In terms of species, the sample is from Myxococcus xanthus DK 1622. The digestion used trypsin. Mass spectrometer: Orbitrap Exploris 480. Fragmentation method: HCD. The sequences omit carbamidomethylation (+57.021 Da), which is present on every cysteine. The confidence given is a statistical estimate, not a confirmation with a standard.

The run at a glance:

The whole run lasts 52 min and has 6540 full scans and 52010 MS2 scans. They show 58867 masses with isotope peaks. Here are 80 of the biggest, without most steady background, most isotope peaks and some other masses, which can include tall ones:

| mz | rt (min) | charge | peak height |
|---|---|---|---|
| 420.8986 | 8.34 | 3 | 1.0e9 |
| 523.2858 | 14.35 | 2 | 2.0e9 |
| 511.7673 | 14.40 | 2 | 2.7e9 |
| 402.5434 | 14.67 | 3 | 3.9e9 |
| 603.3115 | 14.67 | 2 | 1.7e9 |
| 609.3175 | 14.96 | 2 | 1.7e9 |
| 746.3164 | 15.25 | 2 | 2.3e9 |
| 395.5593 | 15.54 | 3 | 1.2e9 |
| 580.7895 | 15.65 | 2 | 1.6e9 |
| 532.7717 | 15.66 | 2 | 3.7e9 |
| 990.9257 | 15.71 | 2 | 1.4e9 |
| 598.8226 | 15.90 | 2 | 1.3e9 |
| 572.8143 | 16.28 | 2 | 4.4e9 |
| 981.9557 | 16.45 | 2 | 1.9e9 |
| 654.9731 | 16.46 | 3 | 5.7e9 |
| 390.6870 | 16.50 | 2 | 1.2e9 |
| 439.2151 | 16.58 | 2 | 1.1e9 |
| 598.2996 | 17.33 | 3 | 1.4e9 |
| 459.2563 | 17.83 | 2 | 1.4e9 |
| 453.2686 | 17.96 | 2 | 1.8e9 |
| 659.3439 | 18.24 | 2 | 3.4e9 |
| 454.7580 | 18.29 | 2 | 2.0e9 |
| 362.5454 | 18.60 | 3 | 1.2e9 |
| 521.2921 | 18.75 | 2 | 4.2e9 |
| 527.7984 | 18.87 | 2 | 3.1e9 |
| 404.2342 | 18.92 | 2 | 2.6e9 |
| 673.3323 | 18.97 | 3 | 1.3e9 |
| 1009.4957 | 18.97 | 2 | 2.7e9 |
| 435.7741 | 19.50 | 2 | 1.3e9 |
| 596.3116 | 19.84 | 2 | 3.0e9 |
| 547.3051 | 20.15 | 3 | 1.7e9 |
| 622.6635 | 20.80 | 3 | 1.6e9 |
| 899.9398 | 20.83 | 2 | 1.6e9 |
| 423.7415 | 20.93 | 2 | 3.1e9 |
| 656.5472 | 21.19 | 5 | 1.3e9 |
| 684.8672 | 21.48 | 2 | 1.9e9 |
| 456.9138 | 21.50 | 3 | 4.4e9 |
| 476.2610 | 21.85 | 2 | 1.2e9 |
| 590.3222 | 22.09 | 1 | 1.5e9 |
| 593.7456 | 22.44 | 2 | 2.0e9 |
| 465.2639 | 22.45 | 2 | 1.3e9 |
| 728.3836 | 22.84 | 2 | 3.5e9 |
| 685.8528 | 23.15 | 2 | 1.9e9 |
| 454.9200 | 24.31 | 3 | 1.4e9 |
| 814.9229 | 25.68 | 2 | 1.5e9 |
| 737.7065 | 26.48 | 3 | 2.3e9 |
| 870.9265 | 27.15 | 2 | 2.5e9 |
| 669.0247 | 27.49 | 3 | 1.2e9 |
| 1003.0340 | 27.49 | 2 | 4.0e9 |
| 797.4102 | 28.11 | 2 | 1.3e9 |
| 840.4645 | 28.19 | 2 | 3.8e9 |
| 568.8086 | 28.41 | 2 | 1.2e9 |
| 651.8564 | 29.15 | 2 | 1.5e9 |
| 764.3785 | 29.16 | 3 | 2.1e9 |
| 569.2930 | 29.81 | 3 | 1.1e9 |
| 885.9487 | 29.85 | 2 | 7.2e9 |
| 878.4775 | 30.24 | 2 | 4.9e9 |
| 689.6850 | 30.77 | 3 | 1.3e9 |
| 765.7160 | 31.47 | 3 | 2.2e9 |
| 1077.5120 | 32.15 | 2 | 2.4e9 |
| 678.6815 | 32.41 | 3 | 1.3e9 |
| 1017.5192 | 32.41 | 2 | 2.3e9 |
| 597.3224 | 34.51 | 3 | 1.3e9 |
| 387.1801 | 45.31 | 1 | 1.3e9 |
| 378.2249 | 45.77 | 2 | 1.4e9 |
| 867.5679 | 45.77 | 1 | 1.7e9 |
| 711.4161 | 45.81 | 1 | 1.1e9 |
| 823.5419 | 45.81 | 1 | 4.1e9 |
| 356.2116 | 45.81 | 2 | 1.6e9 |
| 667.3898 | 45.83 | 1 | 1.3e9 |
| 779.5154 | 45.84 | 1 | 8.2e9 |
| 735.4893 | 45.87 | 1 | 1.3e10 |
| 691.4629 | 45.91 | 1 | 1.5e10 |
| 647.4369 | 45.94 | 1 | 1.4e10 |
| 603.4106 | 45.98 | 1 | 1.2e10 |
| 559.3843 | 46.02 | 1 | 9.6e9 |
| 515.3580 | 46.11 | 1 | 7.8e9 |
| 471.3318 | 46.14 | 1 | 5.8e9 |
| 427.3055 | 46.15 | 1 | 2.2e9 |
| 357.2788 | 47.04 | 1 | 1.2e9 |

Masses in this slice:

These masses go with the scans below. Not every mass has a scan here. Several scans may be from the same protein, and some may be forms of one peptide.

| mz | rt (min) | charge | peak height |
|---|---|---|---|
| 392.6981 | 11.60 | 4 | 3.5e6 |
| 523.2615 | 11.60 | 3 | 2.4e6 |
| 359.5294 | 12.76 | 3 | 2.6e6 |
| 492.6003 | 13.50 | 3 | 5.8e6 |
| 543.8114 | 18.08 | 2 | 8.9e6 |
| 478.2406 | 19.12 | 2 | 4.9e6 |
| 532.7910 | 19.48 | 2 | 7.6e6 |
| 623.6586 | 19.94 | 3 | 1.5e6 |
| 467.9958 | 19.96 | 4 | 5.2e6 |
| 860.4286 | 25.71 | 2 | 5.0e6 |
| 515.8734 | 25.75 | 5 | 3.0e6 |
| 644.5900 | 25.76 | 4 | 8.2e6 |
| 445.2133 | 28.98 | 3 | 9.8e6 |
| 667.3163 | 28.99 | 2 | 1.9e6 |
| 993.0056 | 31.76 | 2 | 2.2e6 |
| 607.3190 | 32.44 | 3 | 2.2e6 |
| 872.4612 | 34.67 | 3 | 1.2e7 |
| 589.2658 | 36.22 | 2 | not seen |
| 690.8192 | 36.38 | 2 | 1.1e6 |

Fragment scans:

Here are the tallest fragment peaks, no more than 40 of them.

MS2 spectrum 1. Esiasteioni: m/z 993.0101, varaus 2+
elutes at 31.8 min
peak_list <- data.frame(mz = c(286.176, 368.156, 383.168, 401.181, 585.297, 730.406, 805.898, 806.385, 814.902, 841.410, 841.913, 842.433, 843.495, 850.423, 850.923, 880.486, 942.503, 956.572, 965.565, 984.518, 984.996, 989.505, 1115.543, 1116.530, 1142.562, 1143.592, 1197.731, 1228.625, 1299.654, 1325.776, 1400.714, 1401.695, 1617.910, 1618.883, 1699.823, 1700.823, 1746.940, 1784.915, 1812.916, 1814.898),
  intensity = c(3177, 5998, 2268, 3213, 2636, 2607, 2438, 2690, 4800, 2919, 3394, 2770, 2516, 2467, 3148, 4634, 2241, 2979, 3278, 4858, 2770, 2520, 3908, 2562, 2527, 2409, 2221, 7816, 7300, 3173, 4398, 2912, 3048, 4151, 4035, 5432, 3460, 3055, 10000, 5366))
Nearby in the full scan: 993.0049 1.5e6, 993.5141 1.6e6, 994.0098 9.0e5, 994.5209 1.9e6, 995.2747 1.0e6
Fragment ions: y6 (730.41), y7 (843.50), y8 (956.57), y10 (1197.73), y11 (1325.78), y13 (1617.91), y14 (1746.94), y15^2+ (942.50), b3 (368.16), b9 (1142.56), p-17^2+ (984.52)
Best match: THEYEQQLIIEEAILR, probable, 90%

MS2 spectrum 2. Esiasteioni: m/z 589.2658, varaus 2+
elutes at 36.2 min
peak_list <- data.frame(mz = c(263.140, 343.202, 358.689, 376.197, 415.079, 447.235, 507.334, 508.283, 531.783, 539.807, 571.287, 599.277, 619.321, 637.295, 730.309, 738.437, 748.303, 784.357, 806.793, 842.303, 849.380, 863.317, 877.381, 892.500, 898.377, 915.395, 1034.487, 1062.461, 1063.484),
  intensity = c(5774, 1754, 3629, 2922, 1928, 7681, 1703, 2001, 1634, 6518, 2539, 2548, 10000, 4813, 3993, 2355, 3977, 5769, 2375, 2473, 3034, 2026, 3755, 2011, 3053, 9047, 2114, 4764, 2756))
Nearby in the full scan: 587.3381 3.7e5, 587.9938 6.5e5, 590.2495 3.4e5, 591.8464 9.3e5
Fragment ions: y2 (263.14), y9 (1063.48), b7 (784.36), b8 (915.40), b9 (1062.46), b8-17 (898.38)
Best match: NAGAWHFMFP, confident, 99%

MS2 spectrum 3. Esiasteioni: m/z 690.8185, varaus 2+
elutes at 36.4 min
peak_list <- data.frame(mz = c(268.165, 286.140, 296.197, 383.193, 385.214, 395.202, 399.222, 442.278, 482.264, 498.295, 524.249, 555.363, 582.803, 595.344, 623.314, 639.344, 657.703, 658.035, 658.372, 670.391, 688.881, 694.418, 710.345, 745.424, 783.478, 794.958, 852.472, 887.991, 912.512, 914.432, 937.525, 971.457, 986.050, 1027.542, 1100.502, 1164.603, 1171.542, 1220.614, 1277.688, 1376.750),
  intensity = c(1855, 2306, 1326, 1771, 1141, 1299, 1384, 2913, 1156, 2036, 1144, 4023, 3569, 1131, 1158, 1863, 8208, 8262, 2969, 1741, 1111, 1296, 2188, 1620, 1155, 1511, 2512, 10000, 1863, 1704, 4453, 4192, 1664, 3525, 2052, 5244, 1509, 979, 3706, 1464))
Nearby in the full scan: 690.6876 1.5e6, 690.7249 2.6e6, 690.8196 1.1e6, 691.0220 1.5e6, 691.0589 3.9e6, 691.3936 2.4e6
Fragment ions: y9-18 (971.46), y10-18 (1100.50)
Best match: VYEAEGWDGLEL, possible, 60%
Probable second peptide in the scan: VPVADVLVIHDELDLPLGR, 3+, precursor 690.72. Ions: b3 (296.20), y4 (442.28), b5 (482.26), y5 (555.36), y6 (670.39), b7 (694.42), y7 (783.48), y8 (912.51), y9 (1027.54), y10 (1164.60), y11 (1277.69), y12 (1376.75)

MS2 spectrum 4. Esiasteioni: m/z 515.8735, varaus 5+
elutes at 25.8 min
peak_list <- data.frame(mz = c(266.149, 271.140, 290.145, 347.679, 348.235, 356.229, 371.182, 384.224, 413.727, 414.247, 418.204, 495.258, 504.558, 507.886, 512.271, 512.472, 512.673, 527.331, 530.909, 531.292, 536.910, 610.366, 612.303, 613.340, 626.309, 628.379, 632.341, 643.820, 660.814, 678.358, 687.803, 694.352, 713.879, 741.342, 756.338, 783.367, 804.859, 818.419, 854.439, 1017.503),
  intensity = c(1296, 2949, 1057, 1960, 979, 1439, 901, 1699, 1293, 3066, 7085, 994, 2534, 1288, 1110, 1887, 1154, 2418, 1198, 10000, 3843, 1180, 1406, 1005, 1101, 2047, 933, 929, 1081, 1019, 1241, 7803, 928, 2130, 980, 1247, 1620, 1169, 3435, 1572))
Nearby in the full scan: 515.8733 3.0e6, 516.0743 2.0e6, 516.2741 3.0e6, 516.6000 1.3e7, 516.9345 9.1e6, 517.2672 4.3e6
Fragment ions: y7 (783.37), y13^2+ (687.80), y14^2+ (756.34), y14^3+ (504.56), y15^2+ (804.86), y15^3+ (536.91), y17^3+ (612.30), b4 (414.25), b5 (527.33), b6 (628.38), b6-18 (610.37), p-18^5+ (512.27), p-17^5+ (512.47), p-17^5+ isotope (512.67)
Best match: RLSGLTLLLPHGYEGQGPEHSSAR, probable, 90%

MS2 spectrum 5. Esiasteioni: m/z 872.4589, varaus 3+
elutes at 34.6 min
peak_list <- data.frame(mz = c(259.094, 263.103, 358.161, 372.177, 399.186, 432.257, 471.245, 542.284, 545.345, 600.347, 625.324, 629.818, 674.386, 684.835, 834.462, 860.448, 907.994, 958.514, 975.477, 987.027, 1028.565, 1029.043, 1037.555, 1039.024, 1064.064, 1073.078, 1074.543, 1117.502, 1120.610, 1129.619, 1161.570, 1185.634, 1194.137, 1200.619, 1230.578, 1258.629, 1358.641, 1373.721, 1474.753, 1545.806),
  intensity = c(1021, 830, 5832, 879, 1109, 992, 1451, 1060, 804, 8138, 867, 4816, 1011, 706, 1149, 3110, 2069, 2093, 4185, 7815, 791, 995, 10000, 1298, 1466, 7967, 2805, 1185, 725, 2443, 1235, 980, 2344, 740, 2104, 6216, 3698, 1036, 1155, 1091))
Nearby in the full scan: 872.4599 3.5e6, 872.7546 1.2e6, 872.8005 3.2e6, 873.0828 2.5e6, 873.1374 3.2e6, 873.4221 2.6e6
Fragment ions: y4 (432.26), y6 (600.35), y15^2+ (834.46), y16^2+ (907.99), y17^2+ (958.51), y18^2+ (987.03), y19^2+ (1037.56), y20^2+ (1073.08), y21^2+ (1129.62), y22^2+ (1194.14), b3 (358.16), b4 (471.25), b5 (542.28), y19-17^2+ (1029.04), y20-18^2+ (1064.06), y21-18^2+ (1120.61), y22-17^2+ (1185.63), b6-18 (625.32), internal-EE (259.09), internal-EEL (372.18)
Best match: VEELATGTFQEVILDRVDPAGVTR, probable, 90%

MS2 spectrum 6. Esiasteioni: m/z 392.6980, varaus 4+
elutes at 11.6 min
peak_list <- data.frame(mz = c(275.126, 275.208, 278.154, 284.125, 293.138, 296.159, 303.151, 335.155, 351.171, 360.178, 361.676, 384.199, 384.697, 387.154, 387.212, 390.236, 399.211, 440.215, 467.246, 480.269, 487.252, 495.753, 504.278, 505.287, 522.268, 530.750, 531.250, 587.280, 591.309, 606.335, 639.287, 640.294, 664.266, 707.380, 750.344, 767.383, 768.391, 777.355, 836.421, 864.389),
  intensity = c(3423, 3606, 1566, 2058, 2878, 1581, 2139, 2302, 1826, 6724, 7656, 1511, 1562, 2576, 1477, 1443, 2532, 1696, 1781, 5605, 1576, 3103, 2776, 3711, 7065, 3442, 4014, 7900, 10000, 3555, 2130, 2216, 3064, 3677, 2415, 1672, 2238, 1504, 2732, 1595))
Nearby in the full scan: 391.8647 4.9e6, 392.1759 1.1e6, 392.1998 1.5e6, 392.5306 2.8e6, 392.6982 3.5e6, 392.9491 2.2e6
Fragment ions: y2 (275.21), y3 (390.24), y4 (504.28), y5 (591.31), y5^2+ (296.16), b5 (587.28), b6 (750.34), b7 (864.39), y4-17 (487.25)
Best match: SIRDDYNISNDKK, confident, 99%

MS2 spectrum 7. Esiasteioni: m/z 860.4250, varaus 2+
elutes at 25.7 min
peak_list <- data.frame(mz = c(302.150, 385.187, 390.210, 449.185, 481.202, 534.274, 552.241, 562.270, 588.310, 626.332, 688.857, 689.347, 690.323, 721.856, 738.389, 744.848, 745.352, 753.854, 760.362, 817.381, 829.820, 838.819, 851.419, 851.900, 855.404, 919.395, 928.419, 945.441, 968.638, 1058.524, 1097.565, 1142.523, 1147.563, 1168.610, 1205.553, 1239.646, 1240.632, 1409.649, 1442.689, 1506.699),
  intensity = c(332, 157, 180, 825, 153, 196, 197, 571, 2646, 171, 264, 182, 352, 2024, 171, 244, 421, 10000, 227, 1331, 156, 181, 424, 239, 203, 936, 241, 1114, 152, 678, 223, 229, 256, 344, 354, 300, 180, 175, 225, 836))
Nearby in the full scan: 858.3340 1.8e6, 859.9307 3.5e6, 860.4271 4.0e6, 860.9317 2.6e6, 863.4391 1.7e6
Fragment ions: y4 (390.21), y6 (588.31), y8 (760.36), y9 (817.38), y10 (945.44), y11 (1058.52), y12 (1205.55), y14 (1409.65), y15 (1506.70), y15^2+ (753.85), y10-17 (928.42), y15-64^2+ (721.86), y15-18^2+ (744.85), p-17^2+ (851.42), internal-PGF (302.15), internal-PGFM[Oxidation] (449.19), internal-PGFM[Oxidation]I (562.27), y15-18^2+ isotope (745.35)
Best match: VIPGFM[Oxidation]IQGGDPTGTGR isolated at M+1, probable, 90%

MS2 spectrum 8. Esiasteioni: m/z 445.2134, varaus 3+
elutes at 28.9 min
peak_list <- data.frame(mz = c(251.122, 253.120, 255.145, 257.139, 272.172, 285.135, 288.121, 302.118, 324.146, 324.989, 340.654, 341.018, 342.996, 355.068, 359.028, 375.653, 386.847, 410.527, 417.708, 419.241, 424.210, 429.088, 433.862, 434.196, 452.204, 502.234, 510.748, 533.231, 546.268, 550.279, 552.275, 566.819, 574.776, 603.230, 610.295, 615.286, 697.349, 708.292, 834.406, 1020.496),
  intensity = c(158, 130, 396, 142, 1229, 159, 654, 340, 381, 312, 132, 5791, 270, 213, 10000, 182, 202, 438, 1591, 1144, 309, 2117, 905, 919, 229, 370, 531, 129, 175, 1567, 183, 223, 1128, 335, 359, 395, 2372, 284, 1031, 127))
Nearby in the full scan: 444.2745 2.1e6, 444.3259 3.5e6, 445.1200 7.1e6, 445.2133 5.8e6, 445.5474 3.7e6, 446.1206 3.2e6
Fragment ions: y2 (272.17), y3 (419.24), y4 (550.28), y5 (697.35), y6 (834.41), y6^2+ (417.71), y7 (1020.50), y7^2+ (510.75), y8^2+ (546.27), y9^2+ (574.78), y10^2+ (610.30), y2-17 (255.15), y7-17^2+ (502.23), internal-GAWH (452.20)
Best match: NAGAWHFMFPR, confident, 99%

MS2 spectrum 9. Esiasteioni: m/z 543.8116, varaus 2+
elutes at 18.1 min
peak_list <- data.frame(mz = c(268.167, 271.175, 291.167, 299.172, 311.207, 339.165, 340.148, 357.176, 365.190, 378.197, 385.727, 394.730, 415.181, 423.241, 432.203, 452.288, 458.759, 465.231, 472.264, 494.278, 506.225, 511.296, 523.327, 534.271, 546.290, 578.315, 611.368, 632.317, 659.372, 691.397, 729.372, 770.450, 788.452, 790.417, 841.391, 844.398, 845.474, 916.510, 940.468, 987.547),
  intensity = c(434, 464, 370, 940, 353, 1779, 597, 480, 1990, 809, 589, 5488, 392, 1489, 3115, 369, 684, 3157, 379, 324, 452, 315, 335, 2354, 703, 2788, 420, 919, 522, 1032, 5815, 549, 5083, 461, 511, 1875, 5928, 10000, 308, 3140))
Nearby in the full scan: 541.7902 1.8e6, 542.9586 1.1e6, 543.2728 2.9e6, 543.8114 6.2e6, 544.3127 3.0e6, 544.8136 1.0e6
Fragment ions: y3 (291.17), y4 (378.20), y5 (465.23), y6 (578.32), y7 (691.40), y8 (788.45), y8^2+ (394.73), y9 (845.47), y9^2+ (423.24), y10 (916.51), y10^2+ (458.76), y11 (987.55), y11^2+ (494.28), b4 (299.17), y8-18^2+ (385.73), a4 (271.18), internal-GPL (268.17)
Best match: VAAGPLLSSSGK, confident, 99%
Probable second peptide in the scan: QLDPSLPCR, 2+, precursor 543.27. Ions: b3 (357.18), y3 (432.20), y5 (632.32), y6 (729.37), y7 (844.40)

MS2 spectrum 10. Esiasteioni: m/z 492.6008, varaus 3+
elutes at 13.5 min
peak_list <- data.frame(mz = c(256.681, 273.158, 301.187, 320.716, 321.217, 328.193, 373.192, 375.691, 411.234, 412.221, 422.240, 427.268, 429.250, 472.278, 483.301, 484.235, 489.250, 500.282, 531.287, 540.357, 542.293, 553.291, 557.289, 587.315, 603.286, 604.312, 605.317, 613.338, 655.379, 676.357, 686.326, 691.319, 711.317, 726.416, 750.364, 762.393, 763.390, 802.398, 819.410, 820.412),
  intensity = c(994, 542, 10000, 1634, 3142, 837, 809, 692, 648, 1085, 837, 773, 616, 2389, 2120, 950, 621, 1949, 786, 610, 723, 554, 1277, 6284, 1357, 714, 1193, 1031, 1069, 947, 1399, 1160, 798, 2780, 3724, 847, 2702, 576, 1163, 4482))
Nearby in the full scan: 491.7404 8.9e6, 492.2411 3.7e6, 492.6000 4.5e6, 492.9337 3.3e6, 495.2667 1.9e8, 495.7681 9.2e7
Fragment ions: y3 (301.19), y4 (429.25), y5 (500.28), y6 (587.32), y7^2+ (375.69), b4 (427.27), b5 (540.36), b6 (655.38), b6^2+ (328.19), b7 (726.42), y4-18 (411.23), y4-17 (412.22)
Best match: LKGQIDAYSAQPGK, confident, 99%

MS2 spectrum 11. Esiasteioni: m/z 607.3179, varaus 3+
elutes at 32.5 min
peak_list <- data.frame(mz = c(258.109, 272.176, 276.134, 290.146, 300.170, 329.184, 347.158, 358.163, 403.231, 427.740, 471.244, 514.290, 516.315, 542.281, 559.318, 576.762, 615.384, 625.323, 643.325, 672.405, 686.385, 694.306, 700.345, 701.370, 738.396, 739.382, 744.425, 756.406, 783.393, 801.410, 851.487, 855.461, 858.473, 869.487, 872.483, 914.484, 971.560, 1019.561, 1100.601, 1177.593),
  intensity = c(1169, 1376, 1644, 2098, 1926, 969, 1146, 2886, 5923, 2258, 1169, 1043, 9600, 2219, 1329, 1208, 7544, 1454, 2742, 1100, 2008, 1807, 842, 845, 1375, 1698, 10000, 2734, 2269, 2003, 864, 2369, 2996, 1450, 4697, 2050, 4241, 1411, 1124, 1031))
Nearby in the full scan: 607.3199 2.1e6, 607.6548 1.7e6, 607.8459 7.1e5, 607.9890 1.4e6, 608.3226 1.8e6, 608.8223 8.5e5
Against scan 5, the neutral mass is about 795.42 Da lighter. Recurring here: scan 5's b3, b4 and b5.
Fragment ions: y2 (290.15), y3 (403.23), y4 (516.32), y5 (615.38), y6 (744.43), y7 (872.48), y8 (1019.56), b3 (358.16), b4 (471.24), b5 (542.28), b6 (643.33), b7 (700.35), b8 (801.41), y7-17 (855.46), y7-18^2+ (427.74), b6-18 (625.32), b8-18 (783.39), a5 (514.29), internal-QE (258.11), internal-FQ (276.13)
Best match: VEELATGTFQEVILDR, confident, 99%
Probable second peptide in the scan: IELGEIEAALR, 2+, precursor 607.34. Ions: y5 (559.32), y6 (672.41), y8 (858.47), y9 (971.56), y10 (1100.60)

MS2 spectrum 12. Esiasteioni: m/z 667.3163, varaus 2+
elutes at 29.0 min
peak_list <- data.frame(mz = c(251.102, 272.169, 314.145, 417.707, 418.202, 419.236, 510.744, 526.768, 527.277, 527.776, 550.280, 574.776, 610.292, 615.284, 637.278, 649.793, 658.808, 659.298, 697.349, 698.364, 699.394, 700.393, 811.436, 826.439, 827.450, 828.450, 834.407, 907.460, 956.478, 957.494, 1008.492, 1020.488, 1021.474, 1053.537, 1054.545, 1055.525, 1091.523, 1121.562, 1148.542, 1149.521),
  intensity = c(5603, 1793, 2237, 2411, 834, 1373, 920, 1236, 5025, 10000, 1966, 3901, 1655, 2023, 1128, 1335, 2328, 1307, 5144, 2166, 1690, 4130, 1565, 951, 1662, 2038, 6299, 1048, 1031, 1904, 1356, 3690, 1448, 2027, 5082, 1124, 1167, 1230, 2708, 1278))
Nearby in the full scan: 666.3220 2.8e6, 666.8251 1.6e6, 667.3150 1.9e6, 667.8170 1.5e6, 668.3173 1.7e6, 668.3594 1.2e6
The same neutral mass as scan 8, at another charge and at about the same time. Shared peaks include that scan's y4, y5, y6, y6^2+, y7, y7^2+, y9^2+ and y10^2+.
Fragment ions: y2 (272.17), y3 (419.24), y4 (550.28), y5 (697.35), y6 (834.41), y6^2+ (417.71), y7 (1020.49), y7^2+ (510.74), y8 (1091.52), y9 (1148.54), y9^2+ (574.78), y10^2+ (610.29), b4 (314.15), b6 (637.28), p-17^2+ (658.81)
Best match: NAGAWHFMFPR, confident, 99%

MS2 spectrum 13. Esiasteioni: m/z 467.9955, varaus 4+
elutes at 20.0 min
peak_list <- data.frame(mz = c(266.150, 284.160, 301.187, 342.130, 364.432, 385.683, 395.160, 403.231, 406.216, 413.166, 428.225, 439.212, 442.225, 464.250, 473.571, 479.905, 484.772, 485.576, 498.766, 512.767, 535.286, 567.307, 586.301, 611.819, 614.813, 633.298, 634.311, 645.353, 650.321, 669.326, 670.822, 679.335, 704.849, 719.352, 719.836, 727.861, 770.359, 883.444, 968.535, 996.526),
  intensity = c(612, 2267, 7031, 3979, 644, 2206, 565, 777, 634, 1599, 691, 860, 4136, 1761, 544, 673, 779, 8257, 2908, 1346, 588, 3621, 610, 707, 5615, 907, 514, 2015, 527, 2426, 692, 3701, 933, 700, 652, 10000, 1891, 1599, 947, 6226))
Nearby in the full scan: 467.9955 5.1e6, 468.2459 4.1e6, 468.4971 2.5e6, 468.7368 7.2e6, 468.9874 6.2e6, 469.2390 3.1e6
Fragment ions: y3 (403.23), y6^2+ (406.22), y8^2+ (512.77), y9^2+ (586.30), y10^2+ (614.81), y11^2+ (679.34), y12^2+ (727.86), y12^3+ (485.58), y11-17^2+ (670.82), y12-17^2+ (719.35), b3-18 (284.16)
Best match: LSTLPEGFNVHRDVER, probable, 90%
Probable second peptide in the scan: TYRPDHLIPEDAYPGK, 4+, precursor 468.74. Ions: y3 (301.19), y4 (464.25), y5 (535.29), b5 (633.30), b6 (770.36), b7 (883.44), b8 (996.53)

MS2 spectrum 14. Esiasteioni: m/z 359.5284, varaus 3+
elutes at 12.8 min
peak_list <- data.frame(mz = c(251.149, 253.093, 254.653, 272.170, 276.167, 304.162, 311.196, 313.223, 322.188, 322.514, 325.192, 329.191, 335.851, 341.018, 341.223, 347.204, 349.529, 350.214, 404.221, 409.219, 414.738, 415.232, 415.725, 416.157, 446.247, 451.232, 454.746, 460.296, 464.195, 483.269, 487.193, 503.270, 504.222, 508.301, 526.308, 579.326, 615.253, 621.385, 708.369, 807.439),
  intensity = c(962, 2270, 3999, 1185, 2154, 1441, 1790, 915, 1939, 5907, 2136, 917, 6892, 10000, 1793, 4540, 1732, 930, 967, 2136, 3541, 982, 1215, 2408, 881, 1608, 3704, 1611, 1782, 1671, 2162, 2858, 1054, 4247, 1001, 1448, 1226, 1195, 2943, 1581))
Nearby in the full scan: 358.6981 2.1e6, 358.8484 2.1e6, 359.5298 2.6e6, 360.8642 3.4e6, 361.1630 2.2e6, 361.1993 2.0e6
Fragment ions: y2 (322.19), y3 (451.23), y4 (579.33), y5 (708.37), y6 (807.44), y6^2+ (404.22), y7^2+ (454.75), y8^2+ (503.27), y8^3+ (335.85)
Best match: APTVEKEFR, confident, 99%
Probable second peptide in the scan: DHYAQLATR, 3+, precursor 358.85. Ions: b2 (253.09), y2 (276.17), y3 (347.20), b3 (416.16), b4 (487.19), b5 (615.25)

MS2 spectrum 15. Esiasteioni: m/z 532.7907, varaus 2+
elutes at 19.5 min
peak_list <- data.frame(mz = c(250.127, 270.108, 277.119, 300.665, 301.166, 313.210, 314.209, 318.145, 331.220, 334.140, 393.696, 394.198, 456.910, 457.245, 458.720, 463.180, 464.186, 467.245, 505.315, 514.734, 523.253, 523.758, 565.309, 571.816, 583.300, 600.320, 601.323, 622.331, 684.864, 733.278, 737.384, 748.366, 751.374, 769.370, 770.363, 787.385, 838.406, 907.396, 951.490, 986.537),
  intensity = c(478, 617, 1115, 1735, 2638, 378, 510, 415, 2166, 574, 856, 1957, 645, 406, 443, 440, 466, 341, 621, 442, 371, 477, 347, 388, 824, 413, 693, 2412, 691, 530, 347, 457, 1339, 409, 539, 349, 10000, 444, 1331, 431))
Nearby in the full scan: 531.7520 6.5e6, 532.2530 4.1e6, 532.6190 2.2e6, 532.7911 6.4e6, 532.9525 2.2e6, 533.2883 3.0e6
Fragment ions: y4 (565.31), y5 (622.33), y6 (751.37), y7 (838.41), y8 (951.49), b3 (314.21), y8-18^2+ (467.25)
Best match: LLSEGYNIR, confident, 99%

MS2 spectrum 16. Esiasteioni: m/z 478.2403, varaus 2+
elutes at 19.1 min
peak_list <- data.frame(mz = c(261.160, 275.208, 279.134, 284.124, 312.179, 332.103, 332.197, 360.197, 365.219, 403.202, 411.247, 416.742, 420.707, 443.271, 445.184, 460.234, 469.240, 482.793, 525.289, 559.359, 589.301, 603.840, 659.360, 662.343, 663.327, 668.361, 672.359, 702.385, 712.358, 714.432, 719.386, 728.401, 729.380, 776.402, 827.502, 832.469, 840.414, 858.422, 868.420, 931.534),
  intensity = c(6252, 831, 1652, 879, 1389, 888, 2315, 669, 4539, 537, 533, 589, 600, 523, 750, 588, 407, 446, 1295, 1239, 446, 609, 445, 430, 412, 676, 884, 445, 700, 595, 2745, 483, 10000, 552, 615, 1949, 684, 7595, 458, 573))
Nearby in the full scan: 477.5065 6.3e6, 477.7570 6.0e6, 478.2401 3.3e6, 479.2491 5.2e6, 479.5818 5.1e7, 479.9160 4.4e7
Fragment ions: y2 (312.18), y3 (411.25), y4 (525.29), y5 (672.36), y6 (729.38), y7 (858.42), b3 (284.12), y6-17 (712.36), y7-18 (840.41), y7-18^2+ (420.71), p-18^2+ (469.24)
Best match: PEGFNVHR, confident, 99%

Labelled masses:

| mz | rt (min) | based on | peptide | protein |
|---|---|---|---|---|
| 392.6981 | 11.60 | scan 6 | SIRDDYNISNDKK | Membrane protein (Q1CY80) |
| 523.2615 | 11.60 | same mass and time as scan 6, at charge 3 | SIRDDYNISNDKK | Membrane protein (Q1CY80) |
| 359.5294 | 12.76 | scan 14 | APTVEKEFR | Membrane protein (Q1CY80) |
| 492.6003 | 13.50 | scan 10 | LKGQIDAYSAQPGK | Membrane protein (Q1CY80) |
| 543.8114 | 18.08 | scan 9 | VAAGPLLSSSGK | AsmA family protein (Q1DFV8) |
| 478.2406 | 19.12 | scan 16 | PEGFNVHR | sucA |
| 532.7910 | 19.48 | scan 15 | LLSEGYNIR | sucA |
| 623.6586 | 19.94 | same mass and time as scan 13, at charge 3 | LSTLPEGFNVHRDVER | sucA |
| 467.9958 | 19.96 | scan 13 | LSTLPEGFNVHRDVER | sucA |
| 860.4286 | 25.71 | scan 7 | VIPGFM[Oxidation]IQGGDPTGTGR isolated at M+1 | Peptidyl-prolyl cis-trans isomerase (Q1D5X7) |
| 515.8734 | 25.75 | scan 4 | RLSGLTLLLPHGYEGQGPEHSSAR | sucA |
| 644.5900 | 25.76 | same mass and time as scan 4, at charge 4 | RLSGLTLLLPHGYEGQGPEHSSAR | sucA |
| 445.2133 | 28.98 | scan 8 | NAGAWHFMFPR | sucA |
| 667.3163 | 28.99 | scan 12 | NAGAWHFMFPR | sucA |
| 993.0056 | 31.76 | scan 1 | THEYEQQLIIEEAILR | sucA |
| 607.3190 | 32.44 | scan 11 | VEELATGTFQEVILDR | sucA |
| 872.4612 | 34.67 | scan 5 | VEELATGTFQEVILDRVDPAGVTR | sucA |
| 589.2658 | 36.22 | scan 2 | NAGAWHFMFP | sucA |
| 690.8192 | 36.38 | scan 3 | VYEAEGWDGLEL (uncertain) | Immunity MXAN-0049 protein domain-containing protein (Q1DG91), if the peptide is right |

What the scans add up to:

- Scans 1, 2, 4, 5, 8, 11, 12, 13, 15 and 16: 9 peptides of oxoglutarate dehydrogenase (succinyl-transferring) (sucA, Q1CZK3). These scans cover residues 582-597, 625-633, 733-756, 814-837, 899-909 and 942-957 of its 963 residues.
- Scans 6, 10 and 14: 3 peptides of Membrane protein (MXAN_6520, Q1CY80). These scans cover residues 183-195, 220-233 and 694-702 of its 894 residues.